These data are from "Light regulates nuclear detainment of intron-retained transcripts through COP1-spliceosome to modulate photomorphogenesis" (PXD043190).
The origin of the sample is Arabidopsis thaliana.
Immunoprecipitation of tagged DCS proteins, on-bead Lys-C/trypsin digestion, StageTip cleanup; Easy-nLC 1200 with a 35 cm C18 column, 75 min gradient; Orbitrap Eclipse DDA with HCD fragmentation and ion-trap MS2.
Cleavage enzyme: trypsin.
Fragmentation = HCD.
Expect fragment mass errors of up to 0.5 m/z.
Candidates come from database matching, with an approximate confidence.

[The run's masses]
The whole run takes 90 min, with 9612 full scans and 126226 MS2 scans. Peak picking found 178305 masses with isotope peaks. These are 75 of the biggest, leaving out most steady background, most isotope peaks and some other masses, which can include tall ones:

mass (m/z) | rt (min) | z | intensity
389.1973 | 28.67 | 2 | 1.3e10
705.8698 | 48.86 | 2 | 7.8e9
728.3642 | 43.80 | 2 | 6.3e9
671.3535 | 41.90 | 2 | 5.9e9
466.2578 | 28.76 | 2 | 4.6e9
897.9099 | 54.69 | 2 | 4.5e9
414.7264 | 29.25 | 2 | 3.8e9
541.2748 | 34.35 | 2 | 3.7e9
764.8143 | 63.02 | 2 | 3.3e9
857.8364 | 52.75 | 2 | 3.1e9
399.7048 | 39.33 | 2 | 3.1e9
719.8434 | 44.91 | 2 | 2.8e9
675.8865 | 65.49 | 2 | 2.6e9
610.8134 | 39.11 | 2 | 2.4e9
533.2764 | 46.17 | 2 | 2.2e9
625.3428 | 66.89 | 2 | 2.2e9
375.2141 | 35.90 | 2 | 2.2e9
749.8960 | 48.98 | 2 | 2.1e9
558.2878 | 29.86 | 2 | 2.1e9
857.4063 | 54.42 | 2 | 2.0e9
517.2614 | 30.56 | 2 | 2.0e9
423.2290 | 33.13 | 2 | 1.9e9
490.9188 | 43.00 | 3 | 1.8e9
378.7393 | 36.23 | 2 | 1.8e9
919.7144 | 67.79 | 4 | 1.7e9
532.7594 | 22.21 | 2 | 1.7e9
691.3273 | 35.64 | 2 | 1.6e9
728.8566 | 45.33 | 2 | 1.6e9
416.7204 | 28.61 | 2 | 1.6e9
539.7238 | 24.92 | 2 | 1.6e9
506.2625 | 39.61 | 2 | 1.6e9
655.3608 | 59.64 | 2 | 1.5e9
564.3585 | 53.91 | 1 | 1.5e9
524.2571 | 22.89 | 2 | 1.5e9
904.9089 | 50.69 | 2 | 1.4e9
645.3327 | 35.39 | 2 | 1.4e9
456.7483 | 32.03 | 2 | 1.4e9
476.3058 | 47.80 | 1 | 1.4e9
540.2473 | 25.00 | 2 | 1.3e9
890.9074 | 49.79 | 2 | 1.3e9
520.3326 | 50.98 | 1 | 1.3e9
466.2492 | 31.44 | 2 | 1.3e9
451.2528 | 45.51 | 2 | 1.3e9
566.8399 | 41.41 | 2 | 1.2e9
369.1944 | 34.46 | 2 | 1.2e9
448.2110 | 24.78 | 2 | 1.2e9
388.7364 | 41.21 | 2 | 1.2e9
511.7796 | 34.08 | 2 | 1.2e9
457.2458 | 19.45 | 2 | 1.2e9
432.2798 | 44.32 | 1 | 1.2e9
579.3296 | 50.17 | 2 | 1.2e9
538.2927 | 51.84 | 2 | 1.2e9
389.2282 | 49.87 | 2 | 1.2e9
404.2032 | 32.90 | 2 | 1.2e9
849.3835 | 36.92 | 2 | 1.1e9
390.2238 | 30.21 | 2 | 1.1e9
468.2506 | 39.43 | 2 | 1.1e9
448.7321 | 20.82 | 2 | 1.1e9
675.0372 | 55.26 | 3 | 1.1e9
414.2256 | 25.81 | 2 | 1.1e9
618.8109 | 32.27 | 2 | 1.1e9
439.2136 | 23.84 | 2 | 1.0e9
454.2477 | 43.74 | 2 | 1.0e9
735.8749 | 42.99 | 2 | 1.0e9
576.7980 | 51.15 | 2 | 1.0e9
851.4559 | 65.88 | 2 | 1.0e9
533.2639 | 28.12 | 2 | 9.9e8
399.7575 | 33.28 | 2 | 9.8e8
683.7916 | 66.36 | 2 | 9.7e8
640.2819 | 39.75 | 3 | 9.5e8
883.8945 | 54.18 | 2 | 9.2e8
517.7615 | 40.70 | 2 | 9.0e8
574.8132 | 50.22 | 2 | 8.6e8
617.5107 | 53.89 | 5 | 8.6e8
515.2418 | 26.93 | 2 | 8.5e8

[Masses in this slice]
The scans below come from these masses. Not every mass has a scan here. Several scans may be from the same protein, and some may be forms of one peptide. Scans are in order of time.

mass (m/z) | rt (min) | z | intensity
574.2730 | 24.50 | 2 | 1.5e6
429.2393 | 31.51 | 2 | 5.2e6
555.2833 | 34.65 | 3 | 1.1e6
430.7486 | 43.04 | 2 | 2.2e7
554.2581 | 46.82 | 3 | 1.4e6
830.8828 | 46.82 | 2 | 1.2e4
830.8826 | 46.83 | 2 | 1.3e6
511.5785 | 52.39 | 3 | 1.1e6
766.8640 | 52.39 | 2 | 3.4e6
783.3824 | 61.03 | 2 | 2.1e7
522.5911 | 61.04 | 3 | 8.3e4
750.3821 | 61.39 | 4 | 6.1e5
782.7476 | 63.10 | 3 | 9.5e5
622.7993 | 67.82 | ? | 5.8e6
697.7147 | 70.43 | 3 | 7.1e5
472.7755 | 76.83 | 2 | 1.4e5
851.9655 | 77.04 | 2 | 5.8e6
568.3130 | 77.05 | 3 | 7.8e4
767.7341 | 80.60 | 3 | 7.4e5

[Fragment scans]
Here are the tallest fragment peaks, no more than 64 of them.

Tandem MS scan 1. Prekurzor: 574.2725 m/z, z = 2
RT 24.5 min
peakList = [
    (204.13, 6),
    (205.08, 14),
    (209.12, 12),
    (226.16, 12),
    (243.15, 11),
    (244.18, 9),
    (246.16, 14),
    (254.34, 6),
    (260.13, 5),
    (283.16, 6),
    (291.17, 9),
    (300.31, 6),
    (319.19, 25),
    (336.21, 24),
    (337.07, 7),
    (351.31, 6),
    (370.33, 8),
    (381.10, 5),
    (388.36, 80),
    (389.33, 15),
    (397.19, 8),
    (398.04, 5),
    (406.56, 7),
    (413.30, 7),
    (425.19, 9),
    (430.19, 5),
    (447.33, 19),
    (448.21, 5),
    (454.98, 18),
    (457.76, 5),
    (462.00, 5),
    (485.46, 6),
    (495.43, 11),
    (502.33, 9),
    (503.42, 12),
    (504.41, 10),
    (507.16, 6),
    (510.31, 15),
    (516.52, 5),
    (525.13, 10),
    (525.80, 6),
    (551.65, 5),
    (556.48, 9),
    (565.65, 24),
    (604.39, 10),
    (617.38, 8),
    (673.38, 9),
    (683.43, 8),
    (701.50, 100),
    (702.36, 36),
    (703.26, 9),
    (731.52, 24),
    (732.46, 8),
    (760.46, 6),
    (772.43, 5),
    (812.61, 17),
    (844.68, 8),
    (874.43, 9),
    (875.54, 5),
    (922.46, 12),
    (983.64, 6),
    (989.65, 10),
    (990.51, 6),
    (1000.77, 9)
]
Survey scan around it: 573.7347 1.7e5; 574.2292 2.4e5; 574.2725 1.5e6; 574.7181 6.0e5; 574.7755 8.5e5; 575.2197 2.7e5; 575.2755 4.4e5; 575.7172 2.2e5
Matches:
* FGNQPTDPSGK	almost certain, 99%
Ion assignments:
ion	m/z
y(7)	701.50
y(4)	388.36
y(7) 13C	702.36
b(3)	319.19
prec-H2O++	565.65
b(4)	447.33
y(4) 13C	389.33
b(2)	205.08
y(5)	503.42
y(6)	604.39
a(3) or y(3)	291.17
y(7)-H2O	683.43
a(6)	617.38
y(4)-H2O	370.33
y(7)++	351.31
y(2)	204.13
y(5)-H2O	485.46
b(7)	760.46
b(4)-NH3	430.19
b(4) 13C	448.21

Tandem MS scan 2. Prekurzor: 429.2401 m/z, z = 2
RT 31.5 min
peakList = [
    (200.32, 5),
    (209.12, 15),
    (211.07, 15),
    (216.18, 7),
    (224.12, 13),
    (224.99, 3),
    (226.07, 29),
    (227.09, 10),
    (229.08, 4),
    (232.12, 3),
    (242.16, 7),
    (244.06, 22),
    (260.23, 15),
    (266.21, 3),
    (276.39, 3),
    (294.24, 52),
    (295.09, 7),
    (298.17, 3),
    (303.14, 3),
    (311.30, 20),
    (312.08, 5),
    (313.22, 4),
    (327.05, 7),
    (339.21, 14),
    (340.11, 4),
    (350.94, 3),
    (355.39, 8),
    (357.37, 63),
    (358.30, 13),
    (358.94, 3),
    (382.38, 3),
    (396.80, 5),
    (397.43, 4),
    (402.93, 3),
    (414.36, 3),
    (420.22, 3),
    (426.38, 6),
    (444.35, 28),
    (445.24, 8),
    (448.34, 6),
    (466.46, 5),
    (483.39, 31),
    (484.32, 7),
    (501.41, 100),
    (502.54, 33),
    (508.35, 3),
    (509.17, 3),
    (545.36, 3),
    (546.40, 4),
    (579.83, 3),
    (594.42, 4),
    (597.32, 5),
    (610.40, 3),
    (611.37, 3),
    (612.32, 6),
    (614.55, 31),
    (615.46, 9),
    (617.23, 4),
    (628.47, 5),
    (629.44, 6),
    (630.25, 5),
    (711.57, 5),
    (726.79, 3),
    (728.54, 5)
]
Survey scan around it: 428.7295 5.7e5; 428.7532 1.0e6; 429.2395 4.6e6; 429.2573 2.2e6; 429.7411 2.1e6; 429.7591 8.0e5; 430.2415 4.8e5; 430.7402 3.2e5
Matches:
* ENIGSPLK	almost certain, 99%
Ion assignments:
ion	m/z
y(5)	501.41
y(3) or b(3)	357.37
y(5) 13C	502.54
y(6)	614.55
b(2)-H2O	226.07
y(4)	444.35
b(2)	244.06
y(2)	260.23
b(3)-H2O or y(3)-H2O	339.21
y(6) 13C	615.46
y(4) 13C	445.24
a(2)	216.18
y(4)-H2O	426.38
y(7)	728.54
b(4)	414.36

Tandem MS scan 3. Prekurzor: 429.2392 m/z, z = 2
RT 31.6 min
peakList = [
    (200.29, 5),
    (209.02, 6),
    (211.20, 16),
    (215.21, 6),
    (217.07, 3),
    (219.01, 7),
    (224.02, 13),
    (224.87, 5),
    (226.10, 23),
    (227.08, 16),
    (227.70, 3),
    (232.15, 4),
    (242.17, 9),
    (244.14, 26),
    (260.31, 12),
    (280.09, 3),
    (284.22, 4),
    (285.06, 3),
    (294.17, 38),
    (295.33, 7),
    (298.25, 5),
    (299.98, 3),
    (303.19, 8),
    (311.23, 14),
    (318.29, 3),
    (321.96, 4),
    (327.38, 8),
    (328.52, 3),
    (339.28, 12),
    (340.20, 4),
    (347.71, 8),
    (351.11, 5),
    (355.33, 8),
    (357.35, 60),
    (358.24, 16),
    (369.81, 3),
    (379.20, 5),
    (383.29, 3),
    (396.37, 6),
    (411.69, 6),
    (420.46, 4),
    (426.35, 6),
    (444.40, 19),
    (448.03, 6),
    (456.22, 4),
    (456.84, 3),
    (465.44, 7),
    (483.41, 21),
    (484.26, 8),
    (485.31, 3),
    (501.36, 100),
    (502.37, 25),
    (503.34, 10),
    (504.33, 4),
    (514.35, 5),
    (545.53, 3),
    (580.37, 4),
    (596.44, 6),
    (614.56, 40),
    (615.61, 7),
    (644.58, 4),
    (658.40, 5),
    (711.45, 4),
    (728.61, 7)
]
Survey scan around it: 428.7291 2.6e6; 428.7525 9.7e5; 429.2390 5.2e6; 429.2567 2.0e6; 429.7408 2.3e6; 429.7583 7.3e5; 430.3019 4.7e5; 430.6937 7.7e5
Same precursor as scan 2 and at about the same time. Shared peaks include that scan's b(2), y(2), y(4), y(6) and y(7).
Matches:
* ENIGSPLK	almost certain, 99%
Ion assignments:
ion	m/z
y(5) or b(5)	501.36
y(3)	357.35
y(6)	614.56
b(2)	244.14
b(2)-H2O	226.10
y(5)-H2O or b(5)-H2O	483.41
y(4)	444.40
y(3) 13C	358.24
y(2)	260.31
b(3)-H2O	339.28
y(6) 13C	615.61
y(7)	728.61
b(4)-H2O	396.37
y(6)-H2O	596.44
y(4)-H2O	426.35
b(7)	711.45
b(6)-H2O	580.37

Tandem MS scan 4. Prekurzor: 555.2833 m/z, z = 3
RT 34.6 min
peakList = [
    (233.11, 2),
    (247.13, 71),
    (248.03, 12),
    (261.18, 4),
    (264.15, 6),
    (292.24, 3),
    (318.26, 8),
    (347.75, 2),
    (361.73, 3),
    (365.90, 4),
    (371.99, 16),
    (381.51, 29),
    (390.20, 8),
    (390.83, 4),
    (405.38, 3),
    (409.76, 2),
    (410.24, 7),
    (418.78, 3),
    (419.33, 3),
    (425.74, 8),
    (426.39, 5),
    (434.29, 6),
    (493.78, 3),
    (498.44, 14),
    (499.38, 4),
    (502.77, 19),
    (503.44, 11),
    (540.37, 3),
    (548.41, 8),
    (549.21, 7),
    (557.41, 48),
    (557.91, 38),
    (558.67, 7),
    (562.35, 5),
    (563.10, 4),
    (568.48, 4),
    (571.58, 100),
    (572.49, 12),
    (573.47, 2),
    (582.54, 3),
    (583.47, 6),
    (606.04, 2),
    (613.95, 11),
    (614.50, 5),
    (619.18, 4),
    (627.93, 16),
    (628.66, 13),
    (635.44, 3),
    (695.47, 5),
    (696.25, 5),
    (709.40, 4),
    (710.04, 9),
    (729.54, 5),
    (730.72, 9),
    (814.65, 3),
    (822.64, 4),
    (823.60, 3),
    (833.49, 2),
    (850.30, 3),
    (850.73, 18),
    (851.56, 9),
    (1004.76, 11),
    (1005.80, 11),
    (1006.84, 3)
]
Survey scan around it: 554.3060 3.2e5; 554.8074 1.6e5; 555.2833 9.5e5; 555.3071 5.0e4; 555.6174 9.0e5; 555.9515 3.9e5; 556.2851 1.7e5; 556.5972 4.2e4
Matches:
* RLVEHSGAPGHIYPM	almost certain, 99%
Ion assignments:
ion	m/z
b(11)++	571.58
y(2)	247.13
b(7)-H2O++ or b(11)+++	381.51
b(10)++	502.77
b(8)	850.73
b(12)++	627.93
b(4)	498.44
b(10)	1004.76
b(8) 13C	851.56
b(5)++	318.26
b(8)++	425.74
y(3)	410.24
b(4) 13C	499.38
y(7)	814.65
b(5)	635.44

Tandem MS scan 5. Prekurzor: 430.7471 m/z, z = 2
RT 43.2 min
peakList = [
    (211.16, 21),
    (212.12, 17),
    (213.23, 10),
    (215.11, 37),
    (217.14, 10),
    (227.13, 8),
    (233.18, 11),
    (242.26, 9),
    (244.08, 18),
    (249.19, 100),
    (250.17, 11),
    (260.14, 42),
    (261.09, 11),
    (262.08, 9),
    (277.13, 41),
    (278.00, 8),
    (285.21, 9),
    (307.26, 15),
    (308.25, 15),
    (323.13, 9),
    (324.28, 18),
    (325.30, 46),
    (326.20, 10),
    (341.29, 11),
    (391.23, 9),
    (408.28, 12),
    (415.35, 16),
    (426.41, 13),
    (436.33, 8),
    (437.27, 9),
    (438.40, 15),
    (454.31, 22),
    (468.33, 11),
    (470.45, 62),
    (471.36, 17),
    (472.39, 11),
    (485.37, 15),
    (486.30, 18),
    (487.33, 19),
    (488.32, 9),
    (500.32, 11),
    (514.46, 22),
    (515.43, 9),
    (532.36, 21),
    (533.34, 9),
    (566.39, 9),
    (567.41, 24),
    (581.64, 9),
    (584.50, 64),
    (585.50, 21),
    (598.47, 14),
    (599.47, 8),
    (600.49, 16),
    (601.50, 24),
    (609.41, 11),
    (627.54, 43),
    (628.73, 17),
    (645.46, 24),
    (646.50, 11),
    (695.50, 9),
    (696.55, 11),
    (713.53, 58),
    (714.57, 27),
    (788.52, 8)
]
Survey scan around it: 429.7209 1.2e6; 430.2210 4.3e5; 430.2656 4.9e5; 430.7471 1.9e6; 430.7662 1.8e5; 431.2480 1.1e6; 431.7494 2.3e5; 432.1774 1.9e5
Matches:
* FENPILK	highly likely, 90%
Ion assignments:
ion	m/z
a(2)	249.19
y(5)	584.50
y(4)	470.45
y(6)	713.53
y(2)	260.14
b(2)	277.13
b(5)	601.50
y(5) 13C	585.50
y(4) 13C	471.36
b(6)-H2O or y(6)-NH3	696.55
b(3)	391.23
y(2)-H2O	242.26

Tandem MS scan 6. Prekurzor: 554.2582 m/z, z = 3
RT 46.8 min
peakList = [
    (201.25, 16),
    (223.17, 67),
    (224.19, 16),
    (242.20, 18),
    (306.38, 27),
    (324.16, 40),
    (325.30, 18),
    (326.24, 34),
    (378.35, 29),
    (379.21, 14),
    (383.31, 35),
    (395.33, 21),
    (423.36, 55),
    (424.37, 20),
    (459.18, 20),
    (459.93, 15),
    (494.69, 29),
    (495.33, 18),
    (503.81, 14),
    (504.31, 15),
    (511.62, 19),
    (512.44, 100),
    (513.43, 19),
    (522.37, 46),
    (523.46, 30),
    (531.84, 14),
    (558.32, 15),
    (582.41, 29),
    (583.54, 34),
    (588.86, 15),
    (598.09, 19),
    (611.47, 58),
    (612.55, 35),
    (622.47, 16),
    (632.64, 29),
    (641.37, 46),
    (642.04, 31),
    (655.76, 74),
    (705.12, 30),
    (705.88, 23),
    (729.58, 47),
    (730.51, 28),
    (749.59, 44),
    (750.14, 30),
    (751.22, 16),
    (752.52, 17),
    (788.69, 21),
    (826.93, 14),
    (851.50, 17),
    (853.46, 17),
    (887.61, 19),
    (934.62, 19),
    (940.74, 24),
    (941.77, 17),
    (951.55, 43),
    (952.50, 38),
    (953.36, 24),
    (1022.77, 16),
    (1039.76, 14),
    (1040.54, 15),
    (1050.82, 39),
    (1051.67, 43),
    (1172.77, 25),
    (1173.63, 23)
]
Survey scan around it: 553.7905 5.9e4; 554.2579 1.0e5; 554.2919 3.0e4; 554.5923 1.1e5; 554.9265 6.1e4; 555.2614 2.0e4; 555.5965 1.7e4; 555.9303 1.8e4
Matches:
* YSFSHVDDVVEGHVA	almost certain, 99%
Ion assignments:
ion	m/z
y(5)	512.44
a(2)	223.17
y(6)	611.47
y(14)++	749.59
b(8)	951.55
y(4)	383.31
y(3)	326.24
y(12)++	632.64
y(6)++	306.38
y(5) 13C	513.43
y(10)-H2O++	511.62
b(5)	622.47
y(11)++	588.86
y(10)	1039.76

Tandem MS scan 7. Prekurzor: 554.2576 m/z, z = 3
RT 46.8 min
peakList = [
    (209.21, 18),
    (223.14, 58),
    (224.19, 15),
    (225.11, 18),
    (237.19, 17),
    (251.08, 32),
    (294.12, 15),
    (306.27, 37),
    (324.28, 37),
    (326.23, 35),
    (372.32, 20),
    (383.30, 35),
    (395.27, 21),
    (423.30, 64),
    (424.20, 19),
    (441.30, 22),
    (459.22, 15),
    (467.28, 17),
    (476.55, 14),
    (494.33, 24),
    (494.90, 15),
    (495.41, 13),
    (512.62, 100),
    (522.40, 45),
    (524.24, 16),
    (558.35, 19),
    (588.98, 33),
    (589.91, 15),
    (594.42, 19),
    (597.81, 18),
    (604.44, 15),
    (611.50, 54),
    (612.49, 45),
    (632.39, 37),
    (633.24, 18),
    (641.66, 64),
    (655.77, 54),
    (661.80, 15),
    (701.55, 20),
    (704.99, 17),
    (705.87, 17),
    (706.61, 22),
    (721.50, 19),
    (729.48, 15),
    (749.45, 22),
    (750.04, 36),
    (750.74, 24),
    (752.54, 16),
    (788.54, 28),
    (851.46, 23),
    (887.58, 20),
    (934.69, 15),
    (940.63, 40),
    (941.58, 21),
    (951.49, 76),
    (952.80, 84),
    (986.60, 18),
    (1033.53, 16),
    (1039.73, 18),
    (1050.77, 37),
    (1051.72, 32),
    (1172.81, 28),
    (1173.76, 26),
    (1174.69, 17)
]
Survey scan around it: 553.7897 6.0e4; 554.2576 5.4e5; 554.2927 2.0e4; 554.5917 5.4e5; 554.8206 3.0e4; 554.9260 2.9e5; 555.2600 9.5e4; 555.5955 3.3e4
The same precursor as scan 6 and at about the same time. The peaks in common include scan 6's y(4), y(5), y(6), y(6)++, y(10), y(11)++, y(12)++ and y(14)++.
Matches:
* YSFSHVDDVVEGHVA	almost certain, 99%
Ion assignments:
ion	m/z
y(5)	512.62
b(8)	951.49
a(2)	223.14
y(6)	611.50
y(9)	940.63
y(6)++	306.27
y(12)++	632.39
b(9)	1050.77
y(4)	383.30
y(3)	326.23
y(11)++	588.98
b(2)	251.08
y(5)-H2O or y(14)-H2O+++	494.33
y(14)++	749.45
y(9) 13C	941.58
b(6)	721.50
a(5) or y(6)-NH3	594.42
y(10)	1039.73
b(4)-H2O or b(8)-H2O++	467.28
b(5)-H2O	604.44
b(8)++	476.55

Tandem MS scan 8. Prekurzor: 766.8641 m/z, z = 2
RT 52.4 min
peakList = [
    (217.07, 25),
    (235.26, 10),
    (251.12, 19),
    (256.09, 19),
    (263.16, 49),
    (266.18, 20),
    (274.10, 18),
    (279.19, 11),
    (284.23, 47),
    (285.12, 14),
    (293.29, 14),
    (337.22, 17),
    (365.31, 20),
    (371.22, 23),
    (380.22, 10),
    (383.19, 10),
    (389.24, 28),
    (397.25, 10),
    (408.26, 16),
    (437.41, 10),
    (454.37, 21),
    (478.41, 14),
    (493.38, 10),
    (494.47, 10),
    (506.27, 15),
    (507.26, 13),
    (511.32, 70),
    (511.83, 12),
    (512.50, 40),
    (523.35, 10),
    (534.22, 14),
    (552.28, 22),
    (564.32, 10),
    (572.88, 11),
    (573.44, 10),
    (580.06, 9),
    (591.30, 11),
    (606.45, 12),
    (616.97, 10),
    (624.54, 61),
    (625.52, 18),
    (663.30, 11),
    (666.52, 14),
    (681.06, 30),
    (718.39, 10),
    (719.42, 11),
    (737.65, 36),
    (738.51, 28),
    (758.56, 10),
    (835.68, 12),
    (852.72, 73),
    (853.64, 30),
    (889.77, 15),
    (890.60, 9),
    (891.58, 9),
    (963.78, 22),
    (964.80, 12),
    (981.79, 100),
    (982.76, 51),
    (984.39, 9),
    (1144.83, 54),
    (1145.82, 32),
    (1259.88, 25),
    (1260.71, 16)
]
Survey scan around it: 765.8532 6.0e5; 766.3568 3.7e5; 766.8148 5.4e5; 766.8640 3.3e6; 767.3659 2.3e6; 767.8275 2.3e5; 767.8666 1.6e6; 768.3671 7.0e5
Matches:
* GDTDYEDLLGGLHK	almost certain, 99%
Ion assignments:
ion	m/z
y(9)	981.79
y(8)	852.72
y(5)	511.32
y(6)	624.54
y(10)	1144.83
y(9) 13C	982.76
y(2)	284.23
y(7)	737.65
y(10) 13C	1145.82
y(8) 13C	853.64
y(12)++ or b(6)	681.06
b(4)	389.24
y(11)	1259.88
b(4)-H2O	371.22
b(5)	552.28
y(4)	454.37
b(3)-H2O	256.09
y(6) 13C	625.52
b(3)	274.10
y(11) 13C	1260.71
b(5)-H2O	534.22
y(8)-NH3	835.68
y(6)-H2O	606.45
b(6)-H2O	663.30
y(4)-NH3	437.41
y(5)-NH3	494.47
y(3)	397.25
y(5)-H2O	493.38
b(8)-H2O	891.58

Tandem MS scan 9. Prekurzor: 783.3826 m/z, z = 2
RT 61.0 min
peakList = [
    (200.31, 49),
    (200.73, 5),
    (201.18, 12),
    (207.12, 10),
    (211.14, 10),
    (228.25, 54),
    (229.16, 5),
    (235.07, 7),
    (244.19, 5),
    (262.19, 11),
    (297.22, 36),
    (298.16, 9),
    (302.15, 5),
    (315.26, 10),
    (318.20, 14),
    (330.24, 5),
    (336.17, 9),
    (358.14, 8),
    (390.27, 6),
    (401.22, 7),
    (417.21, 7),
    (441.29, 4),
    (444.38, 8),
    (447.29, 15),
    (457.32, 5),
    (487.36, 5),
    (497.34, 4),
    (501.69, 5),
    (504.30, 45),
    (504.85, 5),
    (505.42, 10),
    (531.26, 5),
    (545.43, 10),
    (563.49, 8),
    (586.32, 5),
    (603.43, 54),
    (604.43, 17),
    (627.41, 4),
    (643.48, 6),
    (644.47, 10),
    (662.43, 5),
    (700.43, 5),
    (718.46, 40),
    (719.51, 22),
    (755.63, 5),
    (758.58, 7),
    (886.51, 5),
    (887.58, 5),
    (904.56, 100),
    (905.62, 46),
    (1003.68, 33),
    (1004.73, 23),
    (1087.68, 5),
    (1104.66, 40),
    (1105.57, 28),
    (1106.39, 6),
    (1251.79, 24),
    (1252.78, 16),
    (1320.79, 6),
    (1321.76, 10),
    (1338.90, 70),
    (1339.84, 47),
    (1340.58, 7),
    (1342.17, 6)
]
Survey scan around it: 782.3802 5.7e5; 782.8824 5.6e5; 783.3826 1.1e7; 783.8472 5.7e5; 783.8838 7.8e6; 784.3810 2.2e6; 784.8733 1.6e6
Matches:
* NISFTVWDVGGQDK	almost certain, 99%
Ion assignments:
ion	m/z
y(8)	904.56
y(12)	1338.90
b(2)	228.25
y(6)	603.43
a(2)	200.31
y(12) 13C	1339.84
y(8) 13C	905.62
y(5)	504.30
y(7)	718.46
y(10)	1104.66
b(3)-H2O	297.22
y(9)	1003.68
y(10) 13C	1105.57
y(11)	1251.79
y(9) 13C	1004.73
y(7) 13C	719.51
y(6) 13C	604.43
y(11) 13C	1252.78
y(4)	447.29
y(2)	262.19
b(3)	315.26
y(12)-NH3	1321.76
b(2)-NH3	211.14
b(6)-H2O	644.47
b(5)-H2O	545.43
b(5)	563.49
b(4)-H2O	444.38
y(3)	390.27
y(12)-H2O	1320.79
y(8)-NH3	887.58
y(5)-NH3	487.36
y(8)-H2O	886.51
y(2)-H2O	244.19
b(6)	662.43
y(10)-NH3	1087.68
y(7)-H2O	700.43
y(6)-NH3	586.32

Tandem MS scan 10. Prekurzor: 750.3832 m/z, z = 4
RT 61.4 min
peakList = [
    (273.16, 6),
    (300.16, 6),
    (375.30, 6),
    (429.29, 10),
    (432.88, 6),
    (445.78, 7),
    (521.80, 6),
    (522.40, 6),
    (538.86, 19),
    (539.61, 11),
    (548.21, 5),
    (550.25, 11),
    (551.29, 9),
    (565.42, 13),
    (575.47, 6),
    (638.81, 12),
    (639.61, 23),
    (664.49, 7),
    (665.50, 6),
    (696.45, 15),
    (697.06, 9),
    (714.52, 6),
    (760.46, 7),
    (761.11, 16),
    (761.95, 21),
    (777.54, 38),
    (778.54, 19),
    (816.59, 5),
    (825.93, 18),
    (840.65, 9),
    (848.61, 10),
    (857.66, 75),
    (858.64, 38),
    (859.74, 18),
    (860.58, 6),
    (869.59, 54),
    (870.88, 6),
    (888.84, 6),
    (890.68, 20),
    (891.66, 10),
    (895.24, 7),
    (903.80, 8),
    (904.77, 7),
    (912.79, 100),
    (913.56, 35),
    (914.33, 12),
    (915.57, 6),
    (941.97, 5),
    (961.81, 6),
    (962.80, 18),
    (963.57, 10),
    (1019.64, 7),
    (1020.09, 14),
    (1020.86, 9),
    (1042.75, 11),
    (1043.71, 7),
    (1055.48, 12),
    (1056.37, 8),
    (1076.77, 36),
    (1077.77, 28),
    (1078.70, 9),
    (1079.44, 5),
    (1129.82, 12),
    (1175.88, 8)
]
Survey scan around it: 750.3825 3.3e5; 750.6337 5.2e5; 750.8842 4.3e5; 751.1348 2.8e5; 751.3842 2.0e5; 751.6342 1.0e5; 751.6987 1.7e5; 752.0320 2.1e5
Matches:
* LDAHLGGLLADVSSEEDFSGKPGQSTVLR	almost certain, 99%
Ion assignments:
ion	m/z
y(17)++	912.79
y(8)	857.66
b(8)	777.54
y(8) 13C	858.64
b(11)	1076.77
b(11) 13C	1077.77
b(9)	890.68
b(8) 13C	778.54
b(11)++	538.86
y(14)++	761.11
y(13)++	696.45
y(11)++	565.42
y(20)++	1055.48
y(11)	1129.82
y(10)	1042.75
b(9) 13C	891.66
y(8)-NH3	840.65
y(17)-H2O++	903.80
b(12)	1175.88
y(10) 13C	1043.71
b(7)	664.49
y(19)++	1019.64
b(3)	300.16
b(10)	961.81
y(5)	575.47

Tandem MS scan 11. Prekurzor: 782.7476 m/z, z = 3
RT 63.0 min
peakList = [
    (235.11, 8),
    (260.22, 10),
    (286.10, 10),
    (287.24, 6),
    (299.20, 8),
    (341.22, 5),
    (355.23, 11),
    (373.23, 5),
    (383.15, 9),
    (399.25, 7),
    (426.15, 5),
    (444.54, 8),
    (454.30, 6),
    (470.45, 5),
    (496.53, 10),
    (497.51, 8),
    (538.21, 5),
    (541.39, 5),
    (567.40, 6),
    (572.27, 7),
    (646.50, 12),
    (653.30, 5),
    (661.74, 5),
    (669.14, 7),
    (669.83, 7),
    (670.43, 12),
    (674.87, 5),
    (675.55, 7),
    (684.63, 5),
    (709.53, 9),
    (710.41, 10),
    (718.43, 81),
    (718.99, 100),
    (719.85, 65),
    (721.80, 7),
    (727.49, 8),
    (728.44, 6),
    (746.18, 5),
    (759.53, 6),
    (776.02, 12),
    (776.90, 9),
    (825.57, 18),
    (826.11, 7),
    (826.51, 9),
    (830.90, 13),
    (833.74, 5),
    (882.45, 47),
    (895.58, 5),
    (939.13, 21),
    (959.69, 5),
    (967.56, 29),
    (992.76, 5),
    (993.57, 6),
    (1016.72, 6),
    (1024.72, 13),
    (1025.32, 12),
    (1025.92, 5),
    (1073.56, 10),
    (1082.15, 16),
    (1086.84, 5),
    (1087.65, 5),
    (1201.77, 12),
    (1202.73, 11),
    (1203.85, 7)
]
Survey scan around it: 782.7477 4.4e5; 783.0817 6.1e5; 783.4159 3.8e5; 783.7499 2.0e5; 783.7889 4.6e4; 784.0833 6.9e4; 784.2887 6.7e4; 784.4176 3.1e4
Matches:
* ALNNGLLVDPHDQQ[Deamidated]AISDALLK	more likely than not, 70%
* ALNNGLLVDPHDQ[Deamidated]QAISDALLK	less likely, 15%
* ALNN[Deamidated]GLLVDPHDQQAISDALLK	less likely, 5%
Ion assignments, taking the likeliest candidate:
ion	m/z
y(13)++	718.99
y(16)++	882.45
y(18)++	967.56
y(17)++	939.13
y(19)++	1024.72
y(6)	646.50
y(12)++	670.43
y(3)-H2O	355.23
y(2)	260.22
y(4)	444.54
b(3)	299.20
y(15)++	826.11
y(7)	759.53
y(9)	959.69
y(3)	373.23
y(5)-H2O	541.39
b(5)	470.45

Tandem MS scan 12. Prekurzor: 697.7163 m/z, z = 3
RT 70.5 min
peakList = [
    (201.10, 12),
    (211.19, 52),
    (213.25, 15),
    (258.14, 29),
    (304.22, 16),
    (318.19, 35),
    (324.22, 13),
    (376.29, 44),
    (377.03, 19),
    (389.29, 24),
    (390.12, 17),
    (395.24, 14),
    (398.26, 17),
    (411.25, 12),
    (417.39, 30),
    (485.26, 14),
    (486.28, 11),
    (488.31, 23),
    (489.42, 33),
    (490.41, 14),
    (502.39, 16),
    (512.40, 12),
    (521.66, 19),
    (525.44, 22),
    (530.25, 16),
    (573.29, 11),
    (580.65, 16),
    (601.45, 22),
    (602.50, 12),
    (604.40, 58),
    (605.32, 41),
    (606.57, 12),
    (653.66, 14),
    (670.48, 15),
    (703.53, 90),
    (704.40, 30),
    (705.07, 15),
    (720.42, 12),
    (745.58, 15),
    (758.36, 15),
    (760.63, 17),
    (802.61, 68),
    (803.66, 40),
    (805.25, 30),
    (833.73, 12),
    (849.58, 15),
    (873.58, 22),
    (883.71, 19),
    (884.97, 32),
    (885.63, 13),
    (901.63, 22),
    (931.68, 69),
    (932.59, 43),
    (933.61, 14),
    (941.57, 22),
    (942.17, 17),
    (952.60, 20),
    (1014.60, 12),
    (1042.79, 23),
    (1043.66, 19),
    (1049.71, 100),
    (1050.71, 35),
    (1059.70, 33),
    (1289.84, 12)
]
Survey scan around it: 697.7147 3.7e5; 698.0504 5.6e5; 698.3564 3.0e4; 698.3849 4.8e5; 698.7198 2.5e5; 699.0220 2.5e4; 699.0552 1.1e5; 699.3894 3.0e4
Matches:
* IGFVLASGSSLQEVVDITQK	almost certain, 99%
Ion assignments:
ion	m/z
y(6)	703.53
y(8)	931.68
y(7)	802.61
y(5)	604.40
y(3)	376.29
y(8) 13C	932.59
y(7) 13C	803.66
b(3)	318.19
y(4)	489.42
y(9)	1059.70
y(6) 13C	704.40
b(4)	417.39
b(6)	601.45
b(10)-H2O	901.63
b(17)-H2O++	849.58
b(7)-H2O	670.48
b(8)	745.58
y(4) 13C	490.41
b(5)-H2O	512.40
b(13)	1289.84

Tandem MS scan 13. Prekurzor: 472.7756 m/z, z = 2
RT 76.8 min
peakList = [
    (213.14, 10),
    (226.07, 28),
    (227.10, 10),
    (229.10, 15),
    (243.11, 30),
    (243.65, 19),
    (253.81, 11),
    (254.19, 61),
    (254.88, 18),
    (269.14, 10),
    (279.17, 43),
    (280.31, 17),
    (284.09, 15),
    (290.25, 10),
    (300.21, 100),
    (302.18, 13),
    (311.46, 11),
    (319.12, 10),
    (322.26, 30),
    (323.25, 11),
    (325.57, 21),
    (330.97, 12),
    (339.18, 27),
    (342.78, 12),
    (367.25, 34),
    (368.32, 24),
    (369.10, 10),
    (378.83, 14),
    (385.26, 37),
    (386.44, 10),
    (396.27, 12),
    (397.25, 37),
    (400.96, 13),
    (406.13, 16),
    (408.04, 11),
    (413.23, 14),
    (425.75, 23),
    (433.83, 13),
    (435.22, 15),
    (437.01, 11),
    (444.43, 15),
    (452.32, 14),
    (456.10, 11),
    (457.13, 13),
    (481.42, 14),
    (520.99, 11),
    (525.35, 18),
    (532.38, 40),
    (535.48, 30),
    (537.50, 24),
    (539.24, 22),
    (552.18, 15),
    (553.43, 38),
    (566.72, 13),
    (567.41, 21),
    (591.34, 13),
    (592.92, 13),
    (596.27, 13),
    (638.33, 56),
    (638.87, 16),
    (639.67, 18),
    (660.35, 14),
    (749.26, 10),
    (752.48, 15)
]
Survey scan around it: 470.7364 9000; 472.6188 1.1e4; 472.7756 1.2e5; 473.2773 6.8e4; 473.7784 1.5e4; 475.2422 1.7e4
Matches:
* LEGLPGVLF	almost certain, 98%
Ion assignments:
ion	m/z
b(3)	300.21
y(2)	279.17
y(5)	532.38
b(2)	243.11
b(6)	567.41
y(4)	435.22
b(4)	413.23

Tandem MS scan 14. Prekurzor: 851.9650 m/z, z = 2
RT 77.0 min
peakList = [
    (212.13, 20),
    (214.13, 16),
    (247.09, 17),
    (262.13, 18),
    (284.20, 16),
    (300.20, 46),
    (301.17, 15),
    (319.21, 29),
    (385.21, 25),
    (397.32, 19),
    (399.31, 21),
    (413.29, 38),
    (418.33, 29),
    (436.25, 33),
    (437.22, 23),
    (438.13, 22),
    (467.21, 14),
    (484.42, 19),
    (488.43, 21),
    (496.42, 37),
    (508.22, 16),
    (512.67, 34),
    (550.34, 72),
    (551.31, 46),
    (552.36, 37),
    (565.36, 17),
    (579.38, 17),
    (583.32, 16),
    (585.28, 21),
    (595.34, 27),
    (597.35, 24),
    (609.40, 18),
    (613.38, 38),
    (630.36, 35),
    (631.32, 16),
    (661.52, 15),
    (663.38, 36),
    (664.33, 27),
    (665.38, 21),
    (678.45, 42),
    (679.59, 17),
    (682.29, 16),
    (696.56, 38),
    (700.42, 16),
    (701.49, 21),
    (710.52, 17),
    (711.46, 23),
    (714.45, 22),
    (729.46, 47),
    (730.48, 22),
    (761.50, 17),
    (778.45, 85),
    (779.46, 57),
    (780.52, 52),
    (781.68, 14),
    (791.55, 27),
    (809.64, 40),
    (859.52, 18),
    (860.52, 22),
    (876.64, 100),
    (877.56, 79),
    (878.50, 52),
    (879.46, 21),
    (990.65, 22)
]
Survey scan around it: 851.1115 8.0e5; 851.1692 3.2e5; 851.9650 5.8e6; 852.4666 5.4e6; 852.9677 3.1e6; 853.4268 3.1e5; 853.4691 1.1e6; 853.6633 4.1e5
Matches:
* LGEIVTTIPTIGFNVE	almost certain, 99%
Ion assignments:
ion	m/z
y(8)	876.64
y(7)	779.46
b(3)	300.20
y(6)	678.45
b(6)	613.38
b(4)	413.29
b(6)-H2O	595.34
a(4)	385.21
b(7)	714.45
a(5)	484.42
y(8)-NH3	859.52
y(6) 13C	679.59
y(2)	247.09
y(5)	565.36
y(4)	508.22

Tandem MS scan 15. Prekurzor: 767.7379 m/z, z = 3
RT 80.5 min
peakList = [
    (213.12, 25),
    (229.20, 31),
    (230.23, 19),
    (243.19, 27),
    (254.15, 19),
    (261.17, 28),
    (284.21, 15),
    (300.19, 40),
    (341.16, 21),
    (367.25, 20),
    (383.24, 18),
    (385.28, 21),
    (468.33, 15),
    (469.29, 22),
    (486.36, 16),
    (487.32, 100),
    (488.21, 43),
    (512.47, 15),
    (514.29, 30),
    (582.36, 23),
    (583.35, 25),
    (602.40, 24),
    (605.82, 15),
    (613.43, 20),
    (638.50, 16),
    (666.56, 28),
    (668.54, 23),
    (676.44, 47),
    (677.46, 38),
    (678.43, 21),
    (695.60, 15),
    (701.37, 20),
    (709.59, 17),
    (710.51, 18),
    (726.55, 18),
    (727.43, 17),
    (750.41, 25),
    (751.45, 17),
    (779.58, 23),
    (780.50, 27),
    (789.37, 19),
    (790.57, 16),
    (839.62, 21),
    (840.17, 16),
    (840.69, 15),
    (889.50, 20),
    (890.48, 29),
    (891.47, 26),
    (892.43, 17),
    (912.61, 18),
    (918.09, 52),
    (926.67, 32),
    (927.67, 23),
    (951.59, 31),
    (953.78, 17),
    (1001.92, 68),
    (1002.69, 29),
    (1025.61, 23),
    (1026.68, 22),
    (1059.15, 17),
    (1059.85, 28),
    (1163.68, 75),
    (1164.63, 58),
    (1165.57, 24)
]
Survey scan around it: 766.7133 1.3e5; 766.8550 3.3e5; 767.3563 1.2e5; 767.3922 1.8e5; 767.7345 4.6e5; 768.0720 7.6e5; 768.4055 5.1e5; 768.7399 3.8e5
Matches:
* LEGLPGVLFVLPDSYVDPENK	almost certain, 99%
Ion assignments:
ion	m/z
y(4)	487.32
y(10)	1163.68
y(18)++	1001.92
y(10) 13C	1164.63
y(4) 13C	488.21
b(3)	300.19
b(9)	926.67
y(8)	951.59
b(7)	666.56
y(2)	261.17
b(2)	243.19
y(5)	602.40
b(9) 13C	927.67
b(10)	1025.61
b(8)	779.58
y(10)++	582.36
y(4)-H2O	469.29
y(6)	701.37
b(14)-H2O++	710.51

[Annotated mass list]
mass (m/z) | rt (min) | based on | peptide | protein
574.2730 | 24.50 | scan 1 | FGNQPTDPSGK | CCR4-2
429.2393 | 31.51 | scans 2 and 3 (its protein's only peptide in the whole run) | ENIGSPLK | AT4g12340/T4C9_180 (Q9STH7) (rests on one peptide)
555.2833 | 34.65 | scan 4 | RLVEHSGAPGHIYPM | ATS1
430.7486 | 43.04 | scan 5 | FENPILK | LAP2 (or a close relative)
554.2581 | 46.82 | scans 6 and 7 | YSFSHVDDVVEGHVA | RNA helicase (A0A178US90)
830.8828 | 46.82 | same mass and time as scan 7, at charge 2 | YSFSHVDDVVEGHVA | RNA helicase (A0A178US90)
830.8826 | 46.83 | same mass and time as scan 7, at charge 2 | YSFSHVDDVVEGHVA | RNA helicase (A0A178US90)
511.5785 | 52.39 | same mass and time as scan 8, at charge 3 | GDTDYEDLLGGLHK | SPS4
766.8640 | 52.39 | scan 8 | GDTDYEDLLGGLHK | SPS4
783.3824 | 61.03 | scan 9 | NISFTVWDVGGQDK | ARF1 (or a close relative)
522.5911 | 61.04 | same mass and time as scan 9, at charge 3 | NISFTVWDVGGQDK | ARF1 (or a close relative)
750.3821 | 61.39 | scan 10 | LDAHLGGLLADVSSEEDFSGKPGQSTVLR | LAP2
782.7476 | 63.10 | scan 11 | ALNNGLLVDPHDQQ[Deamidated]AISDALLK (site uncertain) | SPS4
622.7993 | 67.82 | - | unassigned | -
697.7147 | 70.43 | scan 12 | IGFVLASGSSLQEVVDITQK | SPS4
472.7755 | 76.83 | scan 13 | LEGLPGVLF | MORF2 (or a close relative)
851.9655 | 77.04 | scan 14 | LGEIVTTIPTIGFNVE | ARF1 (or a close relative)
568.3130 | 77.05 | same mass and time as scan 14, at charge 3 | LGEIVTTIPTIGFNVE | ARF1 (or a close relative)
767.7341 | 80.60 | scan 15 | LEGLPGVLFVLPDSYVDPENK | MORF2

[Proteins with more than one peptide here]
- Scans 5 and 10: 2 peptides of Leucine aminopeptidase 2, chloroplastic (LAP2, Q944P7). These scans cover residues 113-119 and 121-149 of its 583 residues. 1 of the peptides could also come from a close relative.
- Scans 8, 11 and 12: 3 peptides of Sucrose-phosphate synthase 4 (SPS4, F4JLK2). These scans cover residues 636-657, 813-832 and 980-993 of its 1050 residues.
- Scans 9 and 14: 2 peptides of ADP-ribosylation factor 1 (ARF1, P36397). These scans cover residues 39-54 and 60-73 of its 181 residues. Each could also come from a close relative.
- Scans 13 and 15: 2 peptides of Multiple organellar RNA editing factor 2, chloroplastic (MORF2, O22793). These scans cover residues 149-169 of its 219 residues. 1 of the peptides could also come from a close relative.